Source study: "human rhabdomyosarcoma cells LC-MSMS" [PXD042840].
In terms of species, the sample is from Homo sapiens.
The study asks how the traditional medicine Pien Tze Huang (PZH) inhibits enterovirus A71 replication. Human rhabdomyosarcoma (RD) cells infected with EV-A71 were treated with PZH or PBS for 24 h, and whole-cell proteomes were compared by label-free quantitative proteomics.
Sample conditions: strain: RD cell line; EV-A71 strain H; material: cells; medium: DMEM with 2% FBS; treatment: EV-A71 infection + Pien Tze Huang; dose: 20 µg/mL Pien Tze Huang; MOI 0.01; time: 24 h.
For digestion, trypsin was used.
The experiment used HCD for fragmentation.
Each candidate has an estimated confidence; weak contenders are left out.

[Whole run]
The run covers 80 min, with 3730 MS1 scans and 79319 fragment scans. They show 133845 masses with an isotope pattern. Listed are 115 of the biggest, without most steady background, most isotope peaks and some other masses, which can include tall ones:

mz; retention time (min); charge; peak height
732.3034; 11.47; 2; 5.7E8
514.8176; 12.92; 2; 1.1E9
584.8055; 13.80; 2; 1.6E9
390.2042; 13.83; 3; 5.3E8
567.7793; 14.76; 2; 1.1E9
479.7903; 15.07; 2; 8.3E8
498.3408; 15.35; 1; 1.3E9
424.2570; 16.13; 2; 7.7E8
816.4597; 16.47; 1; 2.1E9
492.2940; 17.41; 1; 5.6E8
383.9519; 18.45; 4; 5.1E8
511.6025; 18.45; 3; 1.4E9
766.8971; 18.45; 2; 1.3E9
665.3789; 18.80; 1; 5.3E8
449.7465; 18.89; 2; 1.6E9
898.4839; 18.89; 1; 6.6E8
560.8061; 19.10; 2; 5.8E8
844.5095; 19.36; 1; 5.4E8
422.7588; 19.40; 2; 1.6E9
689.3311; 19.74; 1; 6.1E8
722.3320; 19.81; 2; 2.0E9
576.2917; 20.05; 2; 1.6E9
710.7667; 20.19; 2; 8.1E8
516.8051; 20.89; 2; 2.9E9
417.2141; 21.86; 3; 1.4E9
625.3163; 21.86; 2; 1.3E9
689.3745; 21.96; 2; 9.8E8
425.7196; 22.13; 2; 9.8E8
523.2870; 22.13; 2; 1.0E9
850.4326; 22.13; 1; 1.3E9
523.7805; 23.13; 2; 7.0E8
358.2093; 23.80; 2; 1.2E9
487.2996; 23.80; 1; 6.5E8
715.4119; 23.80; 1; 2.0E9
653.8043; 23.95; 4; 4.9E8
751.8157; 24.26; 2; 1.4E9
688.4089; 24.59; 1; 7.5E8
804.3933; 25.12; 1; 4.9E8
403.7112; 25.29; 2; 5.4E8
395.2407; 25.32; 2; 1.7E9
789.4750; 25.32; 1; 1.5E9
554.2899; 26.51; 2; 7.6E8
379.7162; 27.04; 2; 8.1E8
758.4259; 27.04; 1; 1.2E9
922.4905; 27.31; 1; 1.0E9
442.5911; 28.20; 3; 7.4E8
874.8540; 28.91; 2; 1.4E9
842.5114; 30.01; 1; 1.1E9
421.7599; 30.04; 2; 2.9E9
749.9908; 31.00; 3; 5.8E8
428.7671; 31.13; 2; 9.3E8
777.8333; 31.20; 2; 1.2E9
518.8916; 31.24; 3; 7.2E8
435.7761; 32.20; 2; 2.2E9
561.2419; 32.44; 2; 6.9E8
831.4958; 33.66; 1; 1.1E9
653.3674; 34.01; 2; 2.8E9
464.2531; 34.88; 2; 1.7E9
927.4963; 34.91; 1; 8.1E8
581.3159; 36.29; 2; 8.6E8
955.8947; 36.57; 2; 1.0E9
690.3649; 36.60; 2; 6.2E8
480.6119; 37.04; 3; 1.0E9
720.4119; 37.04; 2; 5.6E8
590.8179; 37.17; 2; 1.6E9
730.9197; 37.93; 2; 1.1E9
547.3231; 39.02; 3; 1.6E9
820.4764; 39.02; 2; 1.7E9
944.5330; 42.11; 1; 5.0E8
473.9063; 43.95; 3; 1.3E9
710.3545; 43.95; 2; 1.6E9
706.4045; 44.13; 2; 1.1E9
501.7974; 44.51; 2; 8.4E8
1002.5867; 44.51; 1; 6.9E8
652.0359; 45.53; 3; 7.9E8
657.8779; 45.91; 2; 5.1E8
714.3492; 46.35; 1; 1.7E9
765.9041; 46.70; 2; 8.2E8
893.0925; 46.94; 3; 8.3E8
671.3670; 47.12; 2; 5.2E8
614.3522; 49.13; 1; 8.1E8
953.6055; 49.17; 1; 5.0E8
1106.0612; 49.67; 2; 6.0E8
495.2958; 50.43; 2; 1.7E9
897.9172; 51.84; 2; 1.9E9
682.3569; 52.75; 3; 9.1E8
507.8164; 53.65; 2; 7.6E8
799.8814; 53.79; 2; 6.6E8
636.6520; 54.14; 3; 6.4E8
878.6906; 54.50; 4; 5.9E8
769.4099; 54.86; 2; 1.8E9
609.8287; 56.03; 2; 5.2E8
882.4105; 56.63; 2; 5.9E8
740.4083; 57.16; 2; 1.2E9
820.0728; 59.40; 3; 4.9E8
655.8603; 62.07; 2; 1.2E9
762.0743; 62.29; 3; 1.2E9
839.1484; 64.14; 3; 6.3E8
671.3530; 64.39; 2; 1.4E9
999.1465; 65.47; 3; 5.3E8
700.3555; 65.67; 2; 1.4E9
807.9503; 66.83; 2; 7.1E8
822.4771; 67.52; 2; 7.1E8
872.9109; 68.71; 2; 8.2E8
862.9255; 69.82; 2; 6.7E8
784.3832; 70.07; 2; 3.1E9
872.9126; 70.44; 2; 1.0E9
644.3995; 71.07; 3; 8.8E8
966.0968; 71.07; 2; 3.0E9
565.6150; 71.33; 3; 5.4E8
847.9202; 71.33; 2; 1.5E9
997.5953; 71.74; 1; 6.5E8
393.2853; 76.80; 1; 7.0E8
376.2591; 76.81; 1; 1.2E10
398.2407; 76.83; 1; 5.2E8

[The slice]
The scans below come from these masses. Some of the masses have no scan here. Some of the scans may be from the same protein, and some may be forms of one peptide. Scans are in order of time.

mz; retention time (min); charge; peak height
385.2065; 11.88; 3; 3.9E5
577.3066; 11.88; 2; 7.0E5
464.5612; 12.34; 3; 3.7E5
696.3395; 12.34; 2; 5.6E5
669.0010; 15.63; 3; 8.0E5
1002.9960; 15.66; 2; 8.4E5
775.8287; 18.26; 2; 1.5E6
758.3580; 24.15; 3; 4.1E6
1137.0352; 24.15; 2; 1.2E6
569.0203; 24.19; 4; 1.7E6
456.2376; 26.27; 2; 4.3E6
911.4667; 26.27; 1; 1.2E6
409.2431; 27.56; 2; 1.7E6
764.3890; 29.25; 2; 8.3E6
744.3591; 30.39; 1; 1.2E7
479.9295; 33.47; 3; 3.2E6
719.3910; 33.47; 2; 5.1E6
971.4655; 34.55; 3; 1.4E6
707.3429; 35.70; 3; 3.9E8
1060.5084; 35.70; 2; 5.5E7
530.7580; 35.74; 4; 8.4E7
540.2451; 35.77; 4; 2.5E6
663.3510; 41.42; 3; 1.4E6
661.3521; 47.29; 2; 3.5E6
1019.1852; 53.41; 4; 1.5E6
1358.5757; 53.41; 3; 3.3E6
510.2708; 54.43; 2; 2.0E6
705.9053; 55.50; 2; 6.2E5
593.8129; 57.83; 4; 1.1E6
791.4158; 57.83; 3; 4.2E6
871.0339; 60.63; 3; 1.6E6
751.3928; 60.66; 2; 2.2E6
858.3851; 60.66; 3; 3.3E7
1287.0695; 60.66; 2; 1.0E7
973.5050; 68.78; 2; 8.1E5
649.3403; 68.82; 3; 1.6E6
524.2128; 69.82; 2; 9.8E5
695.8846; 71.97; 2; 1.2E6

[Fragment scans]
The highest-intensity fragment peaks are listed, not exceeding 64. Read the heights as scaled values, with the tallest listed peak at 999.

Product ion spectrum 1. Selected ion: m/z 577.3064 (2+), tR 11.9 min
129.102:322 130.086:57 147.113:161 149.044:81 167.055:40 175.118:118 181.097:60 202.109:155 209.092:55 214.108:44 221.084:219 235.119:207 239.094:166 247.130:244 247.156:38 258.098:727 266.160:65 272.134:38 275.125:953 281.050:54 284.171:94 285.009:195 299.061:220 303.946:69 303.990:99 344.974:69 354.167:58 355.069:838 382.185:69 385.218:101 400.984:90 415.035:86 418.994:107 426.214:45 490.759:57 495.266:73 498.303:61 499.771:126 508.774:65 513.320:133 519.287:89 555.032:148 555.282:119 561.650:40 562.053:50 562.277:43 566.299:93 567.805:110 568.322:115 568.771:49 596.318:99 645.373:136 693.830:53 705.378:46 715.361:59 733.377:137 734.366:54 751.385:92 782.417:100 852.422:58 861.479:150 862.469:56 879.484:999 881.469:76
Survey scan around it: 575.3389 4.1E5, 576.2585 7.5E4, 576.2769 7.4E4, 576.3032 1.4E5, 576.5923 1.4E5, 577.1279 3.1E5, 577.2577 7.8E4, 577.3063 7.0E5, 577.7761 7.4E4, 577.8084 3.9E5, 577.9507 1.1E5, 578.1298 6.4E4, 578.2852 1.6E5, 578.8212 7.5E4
Top candidate: HHPHFLTHK (0.99)
Protein: Unconventional myosin-Ic (MYO1C, O00159)
Matched peaks: 129.102 is y1-H2O, 130.086 is y1-NH3, 147.113 is y1, 247.130 is a2, 266.160 is y2-H2O, 275.125 is b2, 284.171 is y2, 354.167 is b3-H2O, 382.185 is int(PHF), 385.218 is y3, 498.303 is y4, 499.771 is y8-H2O++, 508.774 is y8++, 596.318 is int(PHFLT), 645.373 is y5, 733.377 is int(PHFLTH), 751.385 is b6-H2O, 852.422 is b7-H2O, 861.479 is y7-H2O, 879.484 is y7

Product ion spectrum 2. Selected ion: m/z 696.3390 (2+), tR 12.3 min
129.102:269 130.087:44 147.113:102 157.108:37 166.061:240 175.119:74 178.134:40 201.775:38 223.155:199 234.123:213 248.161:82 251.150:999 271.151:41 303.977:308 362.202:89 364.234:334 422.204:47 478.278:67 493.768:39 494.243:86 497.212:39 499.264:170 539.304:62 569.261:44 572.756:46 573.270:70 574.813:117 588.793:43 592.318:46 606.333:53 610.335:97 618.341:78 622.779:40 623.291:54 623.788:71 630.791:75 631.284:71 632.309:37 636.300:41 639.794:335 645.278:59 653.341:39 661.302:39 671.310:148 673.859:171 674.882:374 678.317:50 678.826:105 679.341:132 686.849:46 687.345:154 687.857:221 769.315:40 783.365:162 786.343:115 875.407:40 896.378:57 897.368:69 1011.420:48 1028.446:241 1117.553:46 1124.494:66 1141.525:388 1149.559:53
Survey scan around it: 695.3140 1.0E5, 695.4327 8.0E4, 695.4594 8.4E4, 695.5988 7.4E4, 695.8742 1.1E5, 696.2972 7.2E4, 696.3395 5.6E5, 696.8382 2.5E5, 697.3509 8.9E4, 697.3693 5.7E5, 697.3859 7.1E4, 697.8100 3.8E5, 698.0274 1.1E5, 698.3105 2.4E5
Top candidate: LHLNQN(deam)GDHNTK (0.99)
Protein: COMM domain-containing protein 2 (COMMD2, Q86X83)
Matched peaks: 129.102 is y1-H2O, 130.087 is y1-NH3, 147.113 is y1, 223.155 is a2, 248.161 is y2, 251.150 is b2, 362.202 is y3, 364.234 is b3, 478.278 is b4, 499.264 is y4, 572.756 is b10++, 606.333 is b5, 623.291 is b11++, 623.788 is b11++ 13C, 630.791 is y11-H2O++, 631.284 is y11-NH3++, 639.794 is y11++, 671.310 is y6, 769.315 is y7-NH3, 786.343 is y7, 875.407 is b8-H2O, 896.378 is y8-H2O, 897.368 is y8-NH3, 1011.420 is y9-NH3, 1028.446 is y9, 1124.494 is y10-NH3, 1141.525 is y10

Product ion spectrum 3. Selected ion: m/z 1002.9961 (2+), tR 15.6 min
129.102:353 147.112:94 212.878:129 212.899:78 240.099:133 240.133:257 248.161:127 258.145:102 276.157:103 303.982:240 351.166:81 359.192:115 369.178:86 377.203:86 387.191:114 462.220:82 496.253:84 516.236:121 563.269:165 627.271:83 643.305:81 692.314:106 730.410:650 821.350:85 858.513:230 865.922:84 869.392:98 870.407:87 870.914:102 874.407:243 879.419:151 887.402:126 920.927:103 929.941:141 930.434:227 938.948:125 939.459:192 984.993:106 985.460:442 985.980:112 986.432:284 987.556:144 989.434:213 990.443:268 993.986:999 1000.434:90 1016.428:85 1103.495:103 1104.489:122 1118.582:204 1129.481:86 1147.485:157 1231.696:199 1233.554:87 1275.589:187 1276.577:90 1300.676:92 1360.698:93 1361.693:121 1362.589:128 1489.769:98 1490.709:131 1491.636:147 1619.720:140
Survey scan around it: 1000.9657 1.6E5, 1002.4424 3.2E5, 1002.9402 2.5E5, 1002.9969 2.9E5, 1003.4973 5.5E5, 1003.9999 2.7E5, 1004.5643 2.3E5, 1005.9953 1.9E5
Top candidate: EKEEEELMEKPQKETK (0.99)
Protein: Protein Red (IK, Q13123)
Matched peaks: 129.102 is y1-H2O, 147.112 is y1, 240.133 is b2-H2O, 248.161 is y2, 258.145 is b2, 359.192 is a3, 369.178 is b3-H2O, 377.203 is y3, 387.191 is b3, 516.236 is b4, 627.271 is b5-H2O, 730.410 is y6, 858.513 is y7, 865.922 is y14-NH3++, 869.392 is b7-H2O, 870.407 is b14-H2O++, 870.914 is b14-NH3++, 874.407 is y14++, 879.419 is b14++, 887.402 is b7, 920.927 is b15-H2O++, 929.941 is b15++, 987.556 is y8, 993.986 is prec-H2O++, 1000.434 is b8-H2O, 1118.582 is y9, 1129.481 is b9-H2O, 1147.485 is b9, 1275.589 is b10, 1360.698 is y11, 1361.693 is y11 13C, 1489.769 is y12

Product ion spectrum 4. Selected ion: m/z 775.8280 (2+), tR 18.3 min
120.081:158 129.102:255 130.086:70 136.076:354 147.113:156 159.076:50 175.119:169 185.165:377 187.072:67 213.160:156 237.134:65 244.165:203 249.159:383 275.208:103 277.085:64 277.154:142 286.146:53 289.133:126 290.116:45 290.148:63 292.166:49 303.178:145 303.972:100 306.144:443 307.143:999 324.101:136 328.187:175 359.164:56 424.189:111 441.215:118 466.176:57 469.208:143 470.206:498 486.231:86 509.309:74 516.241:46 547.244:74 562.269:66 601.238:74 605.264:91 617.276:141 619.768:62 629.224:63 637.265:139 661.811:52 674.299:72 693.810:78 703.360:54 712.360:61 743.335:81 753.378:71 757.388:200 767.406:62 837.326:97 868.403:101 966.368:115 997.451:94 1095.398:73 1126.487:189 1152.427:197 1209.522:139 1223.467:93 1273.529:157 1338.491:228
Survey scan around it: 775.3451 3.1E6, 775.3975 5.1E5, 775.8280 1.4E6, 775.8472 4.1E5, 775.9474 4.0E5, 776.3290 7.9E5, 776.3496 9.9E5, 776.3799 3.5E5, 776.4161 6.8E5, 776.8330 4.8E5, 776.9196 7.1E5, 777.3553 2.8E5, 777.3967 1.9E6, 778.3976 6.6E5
Top candidate: LVDAGEEC(cam)DC(cam)GTPK (0.99)
Protein: Disintegrin and metalloproteinase domain-containing protein 9 (ADAM9, Q13443)
Matched peaks: 129.102 is y1-H2O, 130.086 is y1-NH3, 147.113 is y1, 185.165 is a2, 213.160 is b2, 244.165 is y2, 328.187 is b3, 562.269 is y5, 837.326 is y7, 966.368 is y8, 1095.398 is y9, 1152.427 is y10, 1223.467 is y11, 1338.491 is y12
Further peaks fit a co-eluting peptide: YLM(ox)EEDEDAYKK/2 at m/z 775.34, with 275.208 is y2, 277.154 is b2, 424.189 is b3, 509.309 is y4, 753.378 is y6, 868.403 is y7, 997.451 is y8, 1126.487 is y9, 1273.529 is y10

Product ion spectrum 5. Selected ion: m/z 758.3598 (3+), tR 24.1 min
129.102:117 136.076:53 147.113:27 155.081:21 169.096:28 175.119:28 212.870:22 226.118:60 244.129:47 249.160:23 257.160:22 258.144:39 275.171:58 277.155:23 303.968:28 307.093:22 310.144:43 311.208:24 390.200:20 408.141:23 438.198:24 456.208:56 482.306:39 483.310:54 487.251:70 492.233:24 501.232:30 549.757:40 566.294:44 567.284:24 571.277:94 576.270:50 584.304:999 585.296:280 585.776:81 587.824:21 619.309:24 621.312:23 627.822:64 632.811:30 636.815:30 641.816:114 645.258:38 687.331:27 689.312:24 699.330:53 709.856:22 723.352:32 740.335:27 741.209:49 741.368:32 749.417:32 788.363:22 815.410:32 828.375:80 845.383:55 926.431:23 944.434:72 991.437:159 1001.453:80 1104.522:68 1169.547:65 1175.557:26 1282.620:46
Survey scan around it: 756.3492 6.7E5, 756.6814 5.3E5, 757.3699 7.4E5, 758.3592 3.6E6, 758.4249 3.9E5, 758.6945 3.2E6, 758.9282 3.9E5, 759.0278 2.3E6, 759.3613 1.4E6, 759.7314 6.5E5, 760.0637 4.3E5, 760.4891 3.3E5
Top candidate: KN(deam)DKEAAGEGPALYEDPPDQK (0.95)
Protein: DNA repair nuclease/redox regulator APEX1 (APEX1, P27695)
Matched peaks: 129.102 is y1-H2O, 136.076 is imm. Y, 147.113 is y1, 155.081 is int(GP), 169.096 is int(PA), 226.118 is b2-H2O, 244.129 is b2, 249.160 is int(LY-CO), 257.160 is y2-H2O, 258.144 is y2-NH3, 275.171 is y2, 277.155 is int(LY), 390.200 is y3, 408.141 is int(YED), 438.198 is int(PPDQ), 487.251 is b4, 501.232 is b10++, 549.757 is b11++, 566.294 is y5-H2O, 567.284 is y5-NH3, 576.270 is b12-H2O++, 584.304 is y5, 632.811 is b13-H2O++, 636.815 is y11++, 641.816 is b13++, 687.331 is b6, 689.312 is int(PALYED), 699.330 is y6, 723.352 is b14++, 828.375 is y7, 845.383 is b16++, 944.434 is b9, 991.437 is y8, 1001.453 is b10, 1104.522 is y9, 1169.547 is b12, 1175.557 is y10, 1282.620 is b13

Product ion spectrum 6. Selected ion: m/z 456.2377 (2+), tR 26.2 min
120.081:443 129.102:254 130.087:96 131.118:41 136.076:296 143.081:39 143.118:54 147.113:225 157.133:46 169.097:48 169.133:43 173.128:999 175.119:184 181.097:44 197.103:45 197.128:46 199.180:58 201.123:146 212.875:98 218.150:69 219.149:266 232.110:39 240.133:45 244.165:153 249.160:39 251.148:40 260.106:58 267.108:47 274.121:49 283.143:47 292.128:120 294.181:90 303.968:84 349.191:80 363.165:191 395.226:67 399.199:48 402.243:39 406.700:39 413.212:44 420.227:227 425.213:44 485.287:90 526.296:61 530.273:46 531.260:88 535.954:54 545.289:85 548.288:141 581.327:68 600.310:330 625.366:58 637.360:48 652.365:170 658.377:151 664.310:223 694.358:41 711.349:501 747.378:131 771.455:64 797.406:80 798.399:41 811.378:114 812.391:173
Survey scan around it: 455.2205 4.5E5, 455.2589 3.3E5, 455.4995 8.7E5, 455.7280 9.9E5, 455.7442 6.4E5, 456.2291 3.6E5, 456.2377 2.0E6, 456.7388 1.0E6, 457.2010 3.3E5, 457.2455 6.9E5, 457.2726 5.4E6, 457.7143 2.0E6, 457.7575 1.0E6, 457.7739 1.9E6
Top candidate: VC(cam)ASVTFK (0.99)
Protein: Exportin-2 (CSE1L, P55060)
Matched peaks: 120.081 is imm. F, 129.102 is y1-H2O, 130.087 is y1-NH3, 147.113 is y1, 232.110 is a2, 260.106 is b2, 294.181 is y2, 395.226 is y3, 406.700 is y7++, 581.327 is y5, 652.365 is y6, 812.391 is y7

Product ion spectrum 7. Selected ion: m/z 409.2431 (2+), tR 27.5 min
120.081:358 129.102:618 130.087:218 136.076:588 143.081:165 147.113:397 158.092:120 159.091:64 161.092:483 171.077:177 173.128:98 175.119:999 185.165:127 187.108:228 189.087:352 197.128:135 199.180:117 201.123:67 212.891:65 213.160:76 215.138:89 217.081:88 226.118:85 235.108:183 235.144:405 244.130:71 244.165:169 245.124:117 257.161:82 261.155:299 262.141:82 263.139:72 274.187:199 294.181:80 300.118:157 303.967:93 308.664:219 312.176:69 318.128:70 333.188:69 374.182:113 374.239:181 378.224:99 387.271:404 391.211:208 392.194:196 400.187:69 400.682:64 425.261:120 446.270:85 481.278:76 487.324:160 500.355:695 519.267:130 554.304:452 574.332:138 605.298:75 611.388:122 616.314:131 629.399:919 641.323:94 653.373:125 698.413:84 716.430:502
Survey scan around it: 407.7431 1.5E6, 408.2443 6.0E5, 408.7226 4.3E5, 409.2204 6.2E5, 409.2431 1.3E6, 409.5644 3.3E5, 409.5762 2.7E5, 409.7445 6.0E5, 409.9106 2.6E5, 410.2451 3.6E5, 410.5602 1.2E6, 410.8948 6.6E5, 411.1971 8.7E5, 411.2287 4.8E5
Top candidate: TSELLVR (0.99)
Protein: Protein DPCD (DPCD, Q9BVM2)
Matched peaks: 158.092 is y1-NH3, 161.092 is a2, 171.077 is b2-H2O, 175.119 is y1, 185.165 is int(LV-CO), 189.087 is b2, 213.160 is int(LV), 217.081 is int(SE), 257.161 is y2-NH3, 274.187 is y2, 300.118 is b3-H2O, 318.128 is b3, 387.271 is y3, 500.355 is y4, 611.388 is y5-H2O, 629.399 is y5, 698.413 is y6-H2O, 716.430 is y6

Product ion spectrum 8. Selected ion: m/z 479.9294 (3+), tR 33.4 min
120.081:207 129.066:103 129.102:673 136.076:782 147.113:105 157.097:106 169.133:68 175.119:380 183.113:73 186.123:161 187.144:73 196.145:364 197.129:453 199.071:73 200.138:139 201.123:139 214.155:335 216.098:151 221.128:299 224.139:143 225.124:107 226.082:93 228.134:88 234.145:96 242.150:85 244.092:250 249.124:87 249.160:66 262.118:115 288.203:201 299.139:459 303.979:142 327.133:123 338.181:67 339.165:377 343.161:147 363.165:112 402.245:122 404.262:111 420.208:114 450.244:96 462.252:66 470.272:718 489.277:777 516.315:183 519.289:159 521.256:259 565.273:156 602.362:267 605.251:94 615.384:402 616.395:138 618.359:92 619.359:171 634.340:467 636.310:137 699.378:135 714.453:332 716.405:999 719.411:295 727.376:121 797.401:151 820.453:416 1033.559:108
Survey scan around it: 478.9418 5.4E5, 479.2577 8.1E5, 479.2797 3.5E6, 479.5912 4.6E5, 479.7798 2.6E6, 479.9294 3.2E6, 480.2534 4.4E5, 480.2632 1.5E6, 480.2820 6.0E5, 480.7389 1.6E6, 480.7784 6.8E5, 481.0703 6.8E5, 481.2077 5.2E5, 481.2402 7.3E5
Top candidate: GVTFNVTTVDTKR (0.99)
Protein: Chloride intracellular channel protein 1 (CLIC1, O00299)
Matched peaks: 120.081 is imm. F, 129.102 is a2, 157.097 is b2, 175.119 is y1, 404.262 is y3, 519.289 is y4, 618.359 is y5, 719.411 is y6, 820.453 is y7, 1033.559 is y9

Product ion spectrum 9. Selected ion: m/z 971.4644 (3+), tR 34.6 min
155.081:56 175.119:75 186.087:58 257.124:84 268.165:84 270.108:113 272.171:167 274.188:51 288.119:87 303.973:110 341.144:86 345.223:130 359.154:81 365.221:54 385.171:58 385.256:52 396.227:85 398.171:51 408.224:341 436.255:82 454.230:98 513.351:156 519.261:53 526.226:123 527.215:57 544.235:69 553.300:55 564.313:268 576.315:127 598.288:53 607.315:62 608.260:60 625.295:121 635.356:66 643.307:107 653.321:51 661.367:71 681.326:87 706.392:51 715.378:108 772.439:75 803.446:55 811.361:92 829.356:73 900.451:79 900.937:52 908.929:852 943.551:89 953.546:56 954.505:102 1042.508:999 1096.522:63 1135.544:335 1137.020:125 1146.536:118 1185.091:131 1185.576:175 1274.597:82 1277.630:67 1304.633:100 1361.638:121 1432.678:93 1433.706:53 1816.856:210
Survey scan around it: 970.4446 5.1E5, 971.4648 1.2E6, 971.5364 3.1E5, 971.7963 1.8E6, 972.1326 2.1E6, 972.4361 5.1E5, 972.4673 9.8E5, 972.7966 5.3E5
Top candidate: GTEAGQVGEPGIPTGEAGPSC(cam)SSASDKLPR (0.90)
Protein: Protein phosphatase 1G (PPM1G, O15355)
Matched peaks: 155.081 is int(PG), 175.119 is y1, 186.087 is int(GQ), 257.124 is int(AGQ), 268.165 is int(PGI), 270.108 is b3-H2O, 272.171 is y2, 288.119 is b3, 341.144 is b4-H2O, 359.154 is b4, 365.221 is int(PGIP), 385.171 is int(PTGE), 385.256 is y3, 398.171 is b5-H2O, 513.351 is y4, 526.226 is b6-H2O, 527.215 is b6-NH3, 544.235 is b6, 625.295 is b7-H2O, 643.307 is b7, 681.326 is y13++, 811.361 is b9-H2O, 829.356 is b9, 908.929 is y18++, 1042.508 is y21++, 1096.522 is b12, 1135.544 is y23++, 1185.091 is y24++, 1277.630 is y26++, 1304.633 is y12, 1361.638 is y13, 1432.678 is y14, 1816.856 is y18

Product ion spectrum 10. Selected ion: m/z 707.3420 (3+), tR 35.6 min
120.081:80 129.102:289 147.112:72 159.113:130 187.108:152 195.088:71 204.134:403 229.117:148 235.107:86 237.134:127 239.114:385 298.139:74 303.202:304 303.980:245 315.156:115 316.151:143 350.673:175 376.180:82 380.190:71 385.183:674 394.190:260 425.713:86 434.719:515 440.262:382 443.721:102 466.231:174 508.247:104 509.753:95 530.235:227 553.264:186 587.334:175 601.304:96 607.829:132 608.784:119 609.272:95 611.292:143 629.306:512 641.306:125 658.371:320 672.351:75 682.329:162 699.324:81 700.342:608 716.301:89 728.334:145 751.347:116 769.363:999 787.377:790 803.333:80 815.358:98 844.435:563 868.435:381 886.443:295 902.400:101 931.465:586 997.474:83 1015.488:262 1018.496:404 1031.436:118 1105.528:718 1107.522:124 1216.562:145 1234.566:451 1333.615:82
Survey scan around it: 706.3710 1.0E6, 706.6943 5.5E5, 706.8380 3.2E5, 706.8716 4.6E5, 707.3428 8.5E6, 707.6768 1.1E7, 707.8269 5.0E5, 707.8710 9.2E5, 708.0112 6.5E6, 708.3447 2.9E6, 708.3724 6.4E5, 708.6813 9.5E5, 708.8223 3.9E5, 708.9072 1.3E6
Top candidate: HTFSGVASVESSSGEAFHVGK (0.99)
Protein: Alpha-2-HS-glycoprotein (AHSG, P12763, Bos taurus), a common contaminant
Matched peaks: 120.081 is imm. F, 129.102 is y1-H2O, 147.112 is y1, 187.108 is y2-NH3, 204.134 is y2, 229.117 is int(VE), 235.107 is int(FS), 237.134 is int(HV), 239.114 is b2, 298.139 is int(SVE-H2O), 303.202 is y3, 315.156 is b6++, 316.151 is int(SVE), 350.673 is b7++, 385.183 is b8-H2O++, 394.190 is b8++, 434.719 is b9-H2O++, 440.262 is y4, 443.721 is b9++, 466.231 is y9++, 508.247 is b10++, 509.753 is y10++, 530.235 is b5, 553.264 is y11++, 587.334 is y5, 608.784 is y12-H2O++, 609.272 is y12-NH3++, 611.292 is b6-H2O, 629.306 is b6, 658.371 is y6, 672.351 is a7, 682.329 is b7-H2O, 700.342 is b7, 769.363 is b8-H2O, 787.377 is b8, 844.435 is y8, 868.435 is b9-H2O, 886.443 is b9, 931.465 is y9, 997.474 is b10-H2O, 1015.488 is b10, 1018.496 is y10, 1105.528 is y11, 1216.562 is y12-H2O, 1234.566 is y12, 1333.615 is b14

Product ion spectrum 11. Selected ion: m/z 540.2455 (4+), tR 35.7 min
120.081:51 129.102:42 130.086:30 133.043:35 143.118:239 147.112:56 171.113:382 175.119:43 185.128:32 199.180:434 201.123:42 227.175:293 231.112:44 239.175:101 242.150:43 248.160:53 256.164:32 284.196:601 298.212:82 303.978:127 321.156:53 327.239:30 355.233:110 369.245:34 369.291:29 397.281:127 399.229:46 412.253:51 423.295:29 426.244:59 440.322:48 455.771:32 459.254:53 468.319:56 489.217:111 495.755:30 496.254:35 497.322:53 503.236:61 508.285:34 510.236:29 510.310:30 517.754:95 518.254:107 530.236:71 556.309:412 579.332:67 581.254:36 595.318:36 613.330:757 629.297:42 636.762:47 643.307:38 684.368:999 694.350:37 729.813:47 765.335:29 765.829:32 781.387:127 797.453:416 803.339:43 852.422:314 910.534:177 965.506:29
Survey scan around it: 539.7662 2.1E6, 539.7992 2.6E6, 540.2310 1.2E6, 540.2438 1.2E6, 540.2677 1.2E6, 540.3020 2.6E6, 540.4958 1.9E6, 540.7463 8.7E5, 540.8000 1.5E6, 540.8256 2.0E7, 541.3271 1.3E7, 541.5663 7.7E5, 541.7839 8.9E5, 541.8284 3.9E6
Top candidate: unassigned

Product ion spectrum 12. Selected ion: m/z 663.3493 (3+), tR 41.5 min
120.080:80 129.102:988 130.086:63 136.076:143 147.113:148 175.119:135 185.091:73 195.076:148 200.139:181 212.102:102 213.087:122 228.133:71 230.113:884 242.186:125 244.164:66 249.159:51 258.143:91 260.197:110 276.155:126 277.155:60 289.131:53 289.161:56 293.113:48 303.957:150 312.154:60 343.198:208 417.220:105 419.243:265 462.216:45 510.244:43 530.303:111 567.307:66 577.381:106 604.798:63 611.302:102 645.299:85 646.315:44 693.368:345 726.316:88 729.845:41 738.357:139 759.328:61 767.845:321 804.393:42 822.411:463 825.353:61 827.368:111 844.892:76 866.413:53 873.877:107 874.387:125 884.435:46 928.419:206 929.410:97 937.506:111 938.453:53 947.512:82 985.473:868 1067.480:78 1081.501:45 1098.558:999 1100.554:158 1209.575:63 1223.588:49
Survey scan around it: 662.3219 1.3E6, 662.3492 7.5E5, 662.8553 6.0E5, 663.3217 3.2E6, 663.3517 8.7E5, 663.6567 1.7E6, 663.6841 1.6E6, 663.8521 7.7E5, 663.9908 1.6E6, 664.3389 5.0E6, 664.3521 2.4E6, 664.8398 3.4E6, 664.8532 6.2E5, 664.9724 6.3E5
Top candidate: KHLVVPGDTITTDTGFMR (0.90)
Protein: Exosome complex component RRP4 (EXOSC2, Q13868)
Matched peaks: 120.080 is imm. F, 175.119 is y1, 289.131 is y2-NH3, 510.244 is y4, 577.381 is b5, 611.302 is y5, 726.316 is y6, 827.368 is y7, 928.419 is y8, 947.512 is b9
Further peaks fit a co-eluting peptide: TQLYEYLQNR/2 at m/z 664.34, with 230.113 is b2, 289.161 is y2, 343.198 is b3, 417.220 is y3, 530.303 is y4, 693.368 is y5, 822.411 is y6, 985.473 is y7, 1098.558 is y8

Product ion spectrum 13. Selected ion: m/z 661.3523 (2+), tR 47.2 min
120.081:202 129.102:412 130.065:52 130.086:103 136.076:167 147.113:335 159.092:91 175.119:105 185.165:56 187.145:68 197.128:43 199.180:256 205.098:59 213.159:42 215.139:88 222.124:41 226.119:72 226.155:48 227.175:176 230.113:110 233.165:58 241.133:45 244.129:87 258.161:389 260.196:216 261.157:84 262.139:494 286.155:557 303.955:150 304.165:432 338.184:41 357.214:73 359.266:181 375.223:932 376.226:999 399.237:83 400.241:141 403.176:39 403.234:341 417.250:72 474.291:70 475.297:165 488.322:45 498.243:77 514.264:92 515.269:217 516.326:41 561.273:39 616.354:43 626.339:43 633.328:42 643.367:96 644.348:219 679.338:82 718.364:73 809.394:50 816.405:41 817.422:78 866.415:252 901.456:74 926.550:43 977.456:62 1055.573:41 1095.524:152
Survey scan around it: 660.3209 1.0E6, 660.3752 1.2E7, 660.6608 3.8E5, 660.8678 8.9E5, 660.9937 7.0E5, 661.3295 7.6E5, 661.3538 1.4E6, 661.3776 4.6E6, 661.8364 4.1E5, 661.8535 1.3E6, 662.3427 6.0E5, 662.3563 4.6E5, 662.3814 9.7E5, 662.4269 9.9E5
Top candidate: LLTQGFTNWNK (0.99)
Protein: SWI/SNF-related matrix-associated actin-dependent regulator of chromatin subfamily A member 5 (SMARCA5, O60264)
Matched peaks: 120.081 is imm. F, 129.102 is y1-H2O, 130.086 is y1-NH3, 147.113 is y1, 159.092 is imm. W, 199.180 is a2, 227.175 is b2, 244.129 is y2-NH3, 261.157 is y2, 561.273 is y4, 809.394 is y6, 866.415 is y7, 977.456 is y8-NH3, 1095.524 is y9

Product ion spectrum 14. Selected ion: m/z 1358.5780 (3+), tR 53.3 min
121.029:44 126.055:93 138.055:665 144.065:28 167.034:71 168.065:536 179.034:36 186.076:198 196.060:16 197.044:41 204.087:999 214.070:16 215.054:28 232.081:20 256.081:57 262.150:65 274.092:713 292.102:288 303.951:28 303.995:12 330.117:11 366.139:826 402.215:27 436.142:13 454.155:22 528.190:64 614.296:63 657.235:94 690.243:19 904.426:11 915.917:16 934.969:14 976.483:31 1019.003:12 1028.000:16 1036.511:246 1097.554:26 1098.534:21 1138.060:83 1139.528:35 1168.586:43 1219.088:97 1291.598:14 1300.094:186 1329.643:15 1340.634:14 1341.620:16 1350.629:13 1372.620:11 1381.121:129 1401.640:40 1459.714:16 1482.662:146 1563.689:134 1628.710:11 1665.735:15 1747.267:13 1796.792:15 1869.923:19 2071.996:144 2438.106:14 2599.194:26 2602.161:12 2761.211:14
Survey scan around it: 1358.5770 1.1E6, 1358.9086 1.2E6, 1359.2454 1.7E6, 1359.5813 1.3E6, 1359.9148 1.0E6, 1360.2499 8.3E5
Top candidate: KLC(cam)PDC(cam)PLLAPLN(HexNAc4Hex5NeuAc2)DSR (0.90)
Protein: Alpha-2-HS-glycoprotein (AHSG, P12763, Bos taurus), a common contaminant
Matched peaks: 138.055 is oxonium HexNAc fragment, 144.065 is oxonium HexNAc fragment, 168.065 is oxonium HexNAc-2H2O, 186.076 is oxonium HexNAc-H2O, 204.087 is oxonium HexNAc, 262.150 is y2, 274.092 is oxonium NeuAc-H2O, 292.102 is oxonium NeuAc, 366.139 is oxonium HexHexNAc, 402.215 is b3, 528.190 is oxonium Hex2HexNAc, 614.296 is b5, 657.235 is oxonium HexHexNAcNeuAc, 934.969 is Y0++, 1036.511 is Y1++, 1097.554 is b9, 1138.060 is Y2++, 1168.586 is b10, 1219.088 is Y3++, 1300.094 is Y4++, 1381.121 is Y5++, 2071.996 is Y1, 2599.194 is Y4, 2761.211 is Y5

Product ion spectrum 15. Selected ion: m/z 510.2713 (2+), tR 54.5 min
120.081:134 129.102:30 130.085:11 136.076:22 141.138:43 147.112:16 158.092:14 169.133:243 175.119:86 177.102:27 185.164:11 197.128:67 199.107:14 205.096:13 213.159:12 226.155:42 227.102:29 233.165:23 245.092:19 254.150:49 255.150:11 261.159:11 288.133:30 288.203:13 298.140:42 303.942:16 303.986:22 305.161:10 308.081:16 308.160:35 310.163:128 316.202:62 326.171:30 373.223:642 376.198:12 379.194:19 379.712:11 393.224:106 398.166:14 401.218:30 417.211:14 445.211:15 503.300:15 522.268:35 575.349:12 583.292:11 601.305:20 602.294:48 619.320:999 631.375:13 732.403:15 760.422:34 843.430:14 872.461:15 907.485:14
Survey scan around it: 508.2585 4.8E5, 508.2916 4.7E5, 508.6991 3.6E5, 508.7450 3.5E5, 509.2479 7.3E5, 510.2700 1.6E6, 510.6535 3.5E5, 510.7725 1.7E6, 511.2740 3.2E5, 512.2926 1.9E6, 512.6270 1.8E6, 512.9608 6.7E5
Top candidate: GFT(-h2o)IPEAFR (0.90)
Protein: Chloride intracellular channel protein 1 (CLIC1, O00299)
Matched peaks: 120.081 is imm. F, 158.092 is y1-NH3, 169.133 is int(T(-h2o)I-CO), 175.119 is y1, 177.102 is a2, 197.128 is int(T(-h2o)I), 199.107 is int(PE-CO), 205.096 is b2, 227.102 is int(PE), 288.133 is b3, 298.140 is int(PEA), 305.161 is y2-NH3, 310.163 is y5++, 373.223 is a4, 376.198 is y3-NH3, 393.224 is y3, 401.218 is b4, 445.211 is int(PEAF), 522.268 is y4, 601.305 is y5-H2O, 602.294 is y5-NH3, 619.320 is y5, 732.403 is y6

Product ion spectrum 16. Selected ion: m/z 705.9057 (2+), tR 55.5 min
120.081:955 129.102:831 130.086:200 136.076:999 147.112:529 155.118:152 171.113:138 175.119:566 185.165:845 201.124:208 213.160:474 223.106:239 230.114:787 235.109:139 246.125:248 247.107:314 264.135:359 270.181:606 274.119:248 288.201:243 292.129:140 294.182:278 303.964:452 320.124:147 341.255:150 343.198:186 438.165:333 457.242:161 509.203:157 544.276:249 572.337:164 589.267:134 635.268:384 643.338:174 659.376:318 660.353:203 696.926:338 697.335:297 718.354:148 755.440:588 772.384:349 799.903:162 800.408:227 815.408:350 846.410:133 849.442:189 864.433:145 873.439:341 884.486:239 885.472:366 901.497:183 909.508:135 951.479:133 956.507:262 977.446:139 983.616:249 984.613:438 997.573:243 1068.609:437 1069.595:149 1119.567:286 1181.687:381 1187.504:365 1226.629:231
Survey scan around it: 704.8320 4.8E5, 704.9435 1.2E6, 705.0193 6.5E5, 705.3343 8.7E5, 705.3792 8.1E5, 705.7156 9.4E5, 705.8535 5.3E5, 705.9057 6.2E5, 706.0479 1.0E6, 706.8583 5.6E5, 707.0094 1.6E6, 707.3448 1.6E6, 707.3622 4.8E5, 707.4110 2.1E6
Top candidate: TQIALEPEQILR (0.99)
Protein: Programmed cell death protein 2 (PDCD2, Q16342)
Matched peaks: 175.119 is y1, 230.114 is b2, 288.201 is y2, 343.198 is b3, 755.440 is y6, 884.486 is y7, 997.573 is y8, 1068.609 is y9, 1181.687 is y10
Further peaks fit a co-eluting peptide: QYYALEVSYFK/2 at m/z 705.85, with 147.112 is y1, 292.129 is b2, 294.182 is y2, 457.242 is y3, 544.276 is y4, 772.384 is y6, 885.472 is y7, 956.507 is y8, 1119.567 is y9

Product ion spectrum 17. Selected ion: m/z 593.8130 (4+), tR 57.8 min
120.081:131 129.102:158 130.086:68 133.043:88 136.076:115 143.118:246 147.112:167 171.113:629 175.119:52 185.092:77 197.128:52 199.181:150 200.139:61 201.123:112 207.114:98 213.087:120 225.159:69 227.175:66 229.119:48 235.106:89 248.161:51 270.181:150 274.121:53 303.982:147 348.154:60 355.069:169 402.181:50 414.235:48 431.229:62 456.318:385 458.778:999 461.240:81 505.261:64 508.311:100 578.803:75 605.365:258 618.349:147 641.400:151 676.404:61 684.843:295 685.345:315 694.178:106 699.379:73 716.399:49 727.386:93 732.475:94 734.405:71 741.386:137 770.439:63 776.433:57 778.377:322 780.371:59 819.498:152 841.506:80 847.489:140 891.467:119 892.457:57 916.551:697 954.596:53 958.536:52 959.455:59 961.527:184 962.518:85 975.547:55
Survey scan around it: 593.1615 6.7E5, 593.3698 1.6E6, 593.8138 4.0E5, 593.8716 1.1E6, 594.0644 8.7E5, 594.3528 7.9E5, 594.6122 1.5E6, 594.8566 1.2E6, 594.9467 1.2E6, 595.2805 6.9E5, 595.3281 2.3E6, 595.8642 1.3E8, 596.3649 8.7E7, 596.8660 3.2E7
Top candidate: KGLDWVKEEAPDILC(cam)LQETK (0.99)
Protein: DNA repair nuclease/redox regulator APEX1 (APEX1, P27695)
Matched peaks: 129.102 is y1-H2O, 130.086 is y1-NH3, 133.043 is imm. C(cam), 147.112 is y1, 248.161 is y2, 414.235 is b4, 505.261 is y4, 578.803 is b10++, 618.349 is y5, 684.843 is b12++, 685.345 is b12++ 13C, 699.379 is b6, 741.386 is b13++, 778.377 is y6, 891.467 is y7
Further peaks fit a co-eluting peptide: AVVPSYIPLVK/2 at m/z 593.37, with 171.113 is b2, 270.181 is b3, 456.318 is y4, 819.498 is y7, 916.551 is y8

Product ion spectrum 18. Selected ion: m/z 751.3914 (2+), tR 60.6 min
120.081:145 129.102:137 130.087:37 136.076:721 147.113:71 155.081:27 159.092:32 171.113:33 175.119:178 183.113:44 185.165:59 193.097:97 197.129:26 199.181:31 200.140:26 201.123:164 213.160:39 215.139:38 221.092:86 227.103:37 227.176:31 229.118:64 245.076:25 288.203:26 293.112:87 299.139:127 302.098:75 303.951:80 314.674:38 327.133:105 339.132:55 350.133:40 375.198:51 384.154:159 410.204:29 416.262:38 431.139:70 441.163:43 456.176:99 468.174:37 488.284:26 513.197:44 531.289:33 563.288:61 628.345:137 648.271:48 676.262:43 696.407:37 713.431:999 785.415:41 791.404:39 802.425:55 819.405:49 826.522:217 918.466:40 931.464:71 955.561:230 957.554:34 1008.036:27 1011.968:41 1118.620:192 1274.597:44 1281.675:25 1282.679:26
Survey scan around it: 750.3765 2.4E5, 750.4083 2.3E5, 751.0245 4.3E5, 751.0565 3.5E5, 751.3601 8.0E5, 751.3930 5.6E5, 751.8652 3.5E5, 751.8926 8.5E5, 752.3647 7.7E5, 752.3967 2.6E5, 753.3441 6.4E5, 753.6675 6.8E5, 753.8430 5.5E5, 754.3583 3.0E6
Top candidate: GYYYEIPSIGAIR (0.99)
Protein: Voltage-dependent calcium channel subunit alpha-2/delta-1 (CACNA2D1, P54289)
Matched peaks: 136.076 is imm. Y, 171.113 is int(IG), 175.119 is y1, 183.113 is int(SI-H2O), 193.097 is a2, 201.123 is int(SI), 221.092 is b2, 288.203 is y2, 293.112 is int(YE), 299.139 is int(YY-CO), 327.133 is int(YY), 384.154 is b3, 416.262 is y4, 456.176 is int(YYE), 648.271 is a5, 676.262 is b5, 696.407 is y7-NH3, 713.431 is y7, 826.522 is y8, 955.561 is y9, 1118.620 is y10, 1281.675 is y11, 1282.679 is y11 13C
Further peaks fit a co-eluting peptide: EVDDLEQWIAER/2 at m/z 751.86, with 229.118 is b2, 375.198 is y3, 488.284 is y4, 802.425 is y6, 931.464 is y7, 1274.597 is y10

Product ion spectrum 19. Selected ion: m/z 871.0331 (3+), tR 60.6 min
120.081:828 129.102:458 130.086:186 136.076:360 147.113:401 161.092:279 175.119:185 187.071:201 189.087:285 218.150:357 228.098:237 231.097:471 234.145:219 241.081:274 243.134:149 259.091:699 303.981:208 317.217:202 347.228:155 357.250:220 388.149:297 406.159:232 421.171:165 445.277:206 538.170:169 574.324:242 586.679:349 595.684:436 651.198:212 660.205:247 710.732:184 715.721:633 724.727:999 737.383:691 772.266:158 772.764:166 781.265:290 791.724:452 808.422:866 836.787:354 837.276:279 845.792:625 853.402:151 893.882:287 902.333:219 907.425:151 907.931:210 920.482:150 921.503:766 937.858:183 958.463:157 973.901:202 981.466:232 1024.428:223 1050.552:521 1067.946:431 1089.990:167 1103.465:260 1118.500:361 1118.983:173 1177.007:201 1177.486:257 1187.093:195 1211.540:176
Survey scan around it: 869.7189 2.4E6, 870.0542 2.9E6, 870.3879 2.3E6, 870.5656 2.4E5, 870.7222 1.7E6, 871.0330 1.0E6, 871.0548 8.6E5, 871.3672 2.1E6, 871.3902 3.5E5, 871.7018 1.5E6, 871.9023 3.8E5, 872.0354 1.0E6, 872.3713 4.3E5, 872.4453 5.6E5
Top candidate: EEFASTC(cam)PDDEEIELAYEQVAK, carrying a calcium ion in place of two protons (+37.947 Da) at an undetermined site (0.90)
Protein: Chloride intracellular channel protein 1 (CLIC1, O00299)
Matched peaks: 120.081 is imm. F, 129.102 is y1-H2O, 130.086 is y1-NH3, 136.076 is imm. Y, 147.113 is y1, 161.092 is int(ST-CO), 189.087 is int(ST), 218.150 is y2, 231.097 is a2, 241.081 is b2-H2O, 243.134 is int(EI), 259.091 is b2, 317.217 is y3, 388.149 is b3-H2O, 406.159 is b3, 421.171 is int(YEQ), 445.277 is y4, 574.324 is y5, 737.383 is y6, 808.422 is y7, 893.882 is y15++, 921.503 is y8, 973.901 is y16++, 1024.428 is y17++, 1050.552 is y9, 1067.946 is y18++, 1103.465 is y19++, 1177.007 is y20++

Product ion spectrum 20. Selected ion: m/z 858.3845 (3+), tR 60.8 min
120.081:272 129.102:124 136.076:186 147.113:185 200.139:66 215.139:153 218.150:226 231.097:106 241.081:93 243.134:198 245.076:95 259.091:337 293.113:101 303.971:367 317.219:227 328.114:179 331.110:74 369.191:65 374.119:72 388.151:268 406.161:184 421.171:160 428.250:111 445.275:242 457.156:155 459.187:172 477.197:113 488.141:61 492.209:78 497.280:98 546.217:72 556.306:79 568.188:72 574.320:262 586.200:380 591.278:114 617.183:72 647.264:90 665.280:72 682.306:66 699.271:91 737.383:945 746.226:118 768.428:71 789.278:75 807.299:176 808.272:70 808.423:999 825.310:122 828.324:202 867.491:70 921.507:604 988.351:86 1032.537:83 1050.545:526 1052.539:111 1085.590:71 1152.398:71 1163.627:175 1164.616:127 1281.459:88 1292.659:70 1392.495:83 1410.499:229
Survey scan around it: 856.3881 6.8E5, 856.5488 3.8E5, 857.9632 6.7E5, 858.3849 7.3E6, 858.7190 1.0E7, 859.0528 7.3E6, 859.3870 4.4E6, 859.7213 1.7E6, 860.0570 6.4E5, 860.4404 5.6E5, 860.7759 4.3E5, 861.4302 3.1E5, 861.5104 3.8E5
Compared with scan 19, the neutral mass is about 37.95 Da lighter. Recurring here: that scan's y2, y3, y4, y5, y6, y7, y8 and y9.
Top candidate: EEFASTC(cam)PDDEEIELAYEQVAK (0.99)
Protein: Chloride intracellular channel protein 1 (CLIC1, O00299)
Matched peaks: 120.081 is imm. F, 129.102 is y1-H2O, 136.076 is imm. Y, 147.113 is y1, 200.139 is y2-H2O, 215.139 is int(EI-CO), 218.150 is y2, 231.097 is a2, 241.081 is b2-H2O, 243.134 is int(EI), 245.076 is int(DE), 259.091 is b2, 293.113 is int(YE), 317.219 is y3, 328.114 is int(PDD), 369.191 is y6++, 374.119 is int(DEE), 388.151 is b3-H2O, 406.161 is b3, 421.171 is int(YEQ), 428.250 is y4-NH3, 445.275 is y4, 457.156 is int(PDDE), 459.187 is b4-H2O, 477.197 is b4, 488.141 is int(C(cam)PDD), 492.209 is int(AYEQ), 546.217 is b5-H2O, 556.306 is y5-H2O, 574.320 is y5, 586.200 is int(PDDEE), 647.264 is b6-H2O, 665.280 is b6, 737.383 is y6, 807.299 is b7-H2O, 808.423 is y7, 825.310 is b7, 921.507 is y8, 1032.537 is y9-H2O, 1050.545 is y9, 1163.627 is y10, 1281.459 is b11, 1292.659 is y11, 1392.495 is b12-H2O, 1410.499 is b12

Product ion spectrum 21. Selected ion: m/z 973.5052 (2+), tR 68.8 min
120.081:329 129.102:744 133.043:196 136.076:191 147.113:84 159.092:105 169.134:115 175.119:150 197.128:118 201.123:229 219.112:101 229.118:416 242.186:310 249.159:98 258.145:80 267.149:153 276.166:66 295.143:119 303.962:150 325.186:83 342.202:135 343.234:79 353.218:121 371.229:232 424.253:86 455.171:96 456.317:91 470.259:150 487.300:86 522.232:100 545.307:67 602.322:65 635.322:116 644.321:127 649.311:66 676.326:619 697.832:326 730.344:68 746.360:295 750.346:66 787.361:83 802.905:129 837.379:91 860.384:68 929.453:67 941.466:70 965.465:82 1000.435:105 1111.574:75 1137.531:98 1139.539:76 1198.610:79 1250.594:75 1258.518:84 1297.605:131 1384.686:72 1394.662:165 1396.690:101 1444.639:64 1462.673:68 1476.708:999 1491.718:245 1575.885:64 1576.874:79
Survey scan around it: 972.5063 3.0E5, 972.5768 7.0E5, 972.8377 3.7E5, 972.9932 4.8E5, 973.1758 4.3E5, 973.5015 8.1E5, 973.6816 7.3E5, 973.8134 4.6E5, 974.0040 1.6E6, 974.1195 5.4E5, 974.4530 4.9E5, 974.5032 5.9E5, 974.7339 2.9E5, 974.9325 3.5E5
Top candidate: DILKPEIMEEIVMETR (0.99)
Protein: Exosome complex component RRP4 (EXOSC2, Q13868)
Matched peaks: 175.119 is y1, 201.123 is a2, 229.118 is b2, 276.166 is y2, 342.202 is b3, 635.322 is y5, 730.344 is y12-NH3++, 802.905 is y13++, 1137.531 is y9, 1198.610 is b10, 1476.708 is y12

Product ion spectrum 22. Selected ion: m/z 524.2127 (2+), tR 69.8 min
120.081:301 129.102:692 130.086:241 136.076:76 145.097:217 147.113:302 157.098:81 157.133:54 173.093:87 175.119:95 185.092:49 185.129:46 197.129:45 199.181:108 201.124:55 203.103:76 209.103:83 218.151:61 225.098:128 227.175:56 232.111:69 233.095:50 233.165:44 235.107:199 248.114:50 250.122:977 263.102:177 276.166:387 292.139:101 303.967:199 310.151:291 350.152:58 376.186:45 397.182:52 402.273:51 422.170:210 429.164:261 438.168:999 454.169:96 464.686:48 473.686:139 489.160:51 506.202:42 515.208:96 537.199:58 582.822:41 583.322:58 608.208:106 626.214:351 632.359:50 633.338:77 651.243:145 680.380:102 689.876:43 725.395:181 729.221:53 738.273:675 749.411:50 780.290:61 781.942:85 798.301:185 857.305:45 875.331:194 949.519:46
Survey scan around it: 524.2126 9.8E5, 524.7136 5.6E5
Top candidate: TAHSNDGDCK (0.99)
Protein: Protein DPCD (DPCD, Q9BVM2)
Matched peaks: 129.102 is y1-H2O, 130.086 is y1-NH3, 145.097 is a2, 147.113 is y1, 173.093 is b2, 209.103 is int(AH), 225.098 is int(HS), 232.111 is y2-H2O, 233.095 is y2-NH3, 250.122 is y2, 292.139 is b3-H2O, 310.151 is b3, 397.182 is b4, 422.170 is y4, 429.164 is y8-H2O++, 438.168 is y8++, 454.169 is int(HSND), 464.686 is y9-H2O++, 473.686 is y9++, 515.208 is prec-H2O++, 537.199 is y5, 651.243 is y6, 738.273 is y7, 780.290 is b8-H2O, 798.301 is b8, 875.331 is y8

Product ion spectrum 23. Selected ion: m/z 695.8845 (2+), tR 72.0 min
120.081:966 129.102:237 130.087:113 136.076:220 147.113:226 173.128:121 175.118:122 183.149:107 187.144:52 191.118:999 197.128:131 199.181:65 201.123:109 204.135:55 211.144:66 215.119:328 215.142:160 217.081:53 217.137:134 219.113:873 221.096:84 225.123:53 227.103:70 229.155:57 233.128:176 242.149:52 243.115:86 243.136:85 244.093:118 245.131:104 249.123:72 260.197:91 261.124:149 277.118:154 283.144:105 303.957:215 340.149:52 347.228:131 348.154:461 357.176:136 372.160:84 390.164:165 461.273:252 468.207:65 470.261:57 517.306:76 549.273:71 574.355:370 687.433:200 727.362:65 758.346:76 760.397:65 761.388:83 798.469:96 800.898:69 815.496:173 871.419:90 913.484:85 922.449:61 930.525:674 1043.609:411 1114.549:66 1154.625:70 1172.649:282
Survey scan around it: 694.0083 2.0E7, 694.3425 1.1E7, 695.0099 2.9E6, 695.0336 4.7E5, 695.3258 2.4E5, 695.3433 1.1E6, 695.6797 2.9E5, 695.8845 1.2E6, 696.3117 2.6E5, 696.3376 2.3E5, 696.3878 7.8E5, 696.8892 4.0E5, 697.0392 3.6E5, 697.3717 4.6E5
Top candidate: LM(ox)SDLQKLIQ(deam)GK (0.35); LM(ox)SLDQKLIQ(deam)GK (0.15); AFLDELKAENIK (0.05); something unlisted (0.45)
Protein: Pumilio homolog 3 (PUM3, Q15397), if the peptide is right
Matched peaks, assuming the first: 129.102 is y1-H2O, 130.087 is y1-NH3, 147.113 is y1, 197.128 is b2-CH4SO, 204.135 is y2, 233.128 is a2, 243.115 is b2-H2O, 261.124 is b2, 348.154 is b3, 687.433 is y6, 798.469 is y7-NH3, 815.496 is y7, 1043.609 is y9

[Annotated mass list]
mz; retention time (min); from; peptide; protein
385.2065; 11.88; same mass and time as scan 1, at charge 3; HHPHFLTHK; MYO1C
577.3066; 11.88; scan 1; HHPHFLTHK; MYO1C
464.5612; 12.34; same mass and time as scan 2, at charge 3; LHLNQN(deam)GDHNTK; COMMD2
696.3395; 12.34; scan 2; LHLNQN(deam)GDHNTK; COMMD2
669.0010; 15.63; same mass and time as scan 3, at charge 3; EKEEEELMEKPQKETK; IK
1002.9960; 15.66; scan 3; EKEEEELMEKPQKETK; IK
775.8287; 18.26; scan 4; LVDAGEEC(cam)DC(cam)GTPK; ADAM9
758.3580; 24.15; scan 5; KN(deam)DKEAAGEGPALYEDPPDQK; APEX1
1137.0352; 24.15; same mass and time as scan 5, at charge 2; KN(deam)DKEAAGEGPALYEDPPDQK; APEX1
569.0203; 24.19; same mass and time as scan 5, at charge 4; KN(deam)DKEAAGEGPALYEDPPDQK; APEX1
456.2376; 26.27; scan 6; VC(cam)ASVTFK; CSE1L
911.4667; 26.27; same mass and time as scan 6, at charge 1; VC(cam)ASVTFK; CSE1L
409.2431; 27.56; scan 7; TSELLVR; DPCD
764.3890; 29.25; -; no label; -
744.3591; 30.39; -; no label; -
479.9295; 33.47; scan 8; GVTFNVTTVDTKR; CLIC1
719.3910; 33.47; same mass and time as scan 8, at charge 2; GVTFNVTTVDTKR; CLIC1
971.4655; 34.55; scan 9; GTEAGQVGEPGIPTGEAGPSC(cam)SSASDKLPR; PPM1G
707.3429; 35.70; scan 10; HTFSGVASVESSSGEAFHVGK; AHSG of Bos taurus, a contaminant
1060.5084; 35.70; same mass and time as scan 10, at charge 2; HTFSGVASVESSSGEAFHVGK; AHSG of Bos taurus, a contaminant
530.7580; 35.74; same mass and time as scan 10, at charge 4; HTFSGVASVESSSGEAFHVGK; AHSG of Bos taurus, a contaminant
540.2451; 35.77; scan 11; no label; -
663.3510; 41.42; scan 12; KHLVVPGDTITTDTGFMR; EXOSC2
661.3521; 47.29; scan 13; LLTQGFTNWNK; SMARCA5
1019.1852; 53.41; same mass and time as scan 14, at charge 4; KLC(cam)PDC(cam)PLLAPLN(HexNAc4Hex5NeuAc2)DSR; AHSG of Bos taurus, a contaminant
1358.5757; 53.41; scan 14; KLC(cam)PDC(cam)PLLAPLN(HexNAc4Hex5NeuAc2)DSR; AHSG of Bos taurus, a contaminant
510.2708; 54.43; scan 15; GFT(-h2o)IPEAFR; CLIC1
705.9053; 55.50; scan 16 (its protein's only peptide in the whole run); TQIALEPEQILR; PDCD2 (rests on one peptide)
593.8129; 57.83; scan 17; KGLDWVKEEAPDILC(cam)LQETK; APEX1
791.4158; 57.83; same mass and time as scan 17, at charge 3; KGLDWVKEEAPDILC(cam)LQETK; APEX1
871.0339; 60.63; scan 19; EEFASTC(cam)PDDEEIELAYEQVAK plus a calcium ion in place of two protons (+37.947 Da), site not determined; CLIC1
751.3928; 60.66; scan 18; GYYYEIPSIGAIR; CACNA2D1
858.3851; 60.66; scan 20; EEFASTC(cam)PDDEEIELAYEQVAK; CLIC1
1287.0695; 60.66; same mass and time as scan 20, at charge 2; EEFASTC(cam)PDDEEIELAYEQVAK; CLIC1
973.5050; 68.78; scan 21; DILKPEIMEEIVMETR; EXOSC2
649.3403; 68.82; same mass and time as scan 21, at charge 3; DILKPEIMEEIVMETR; EXOSC2
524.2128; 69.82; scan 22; TAHSNDGDCK; DPCD
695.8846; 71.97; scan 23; LM(ox)SDLQKLIQ(deam)GK (only a guess); PUM3, if the peptide is right

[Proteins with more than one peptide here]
- Scans 5 and 17: 2 peptides of DNA repair nuclease/redox regulator APEX1 (APEX1, P27695). These scans cover residues 32-52 and 79-98 of its 318 residues.
- Scans 7 and 22: 2 peptides of Protein DPCD (DPCD, Q9BVM2). These scans cover residues 44-50 and 192-201 of its 203 residues.
- Scans 8, 15, 19 and 20: 3 peptides of Chloride intracellular channel protein 1 (CLIC1, O00299). These scans cover residues 38-50, 196-204 and 217-238 of its 241 residues.
- Scans 10 and 14: 2 peptides of Alpha-2-HS-glycoprotein (AHSG, P12763, Bos taurus), a common contaminant. These scans cover residues 144-159 and 313-333 of its 359 residues.
- Scans 12 and 21: 2 peptides of Exosome complex component RRP4 (EXOSC2, Q13868). These scans cover residues 24-41 and 270-285 of its 293 residues.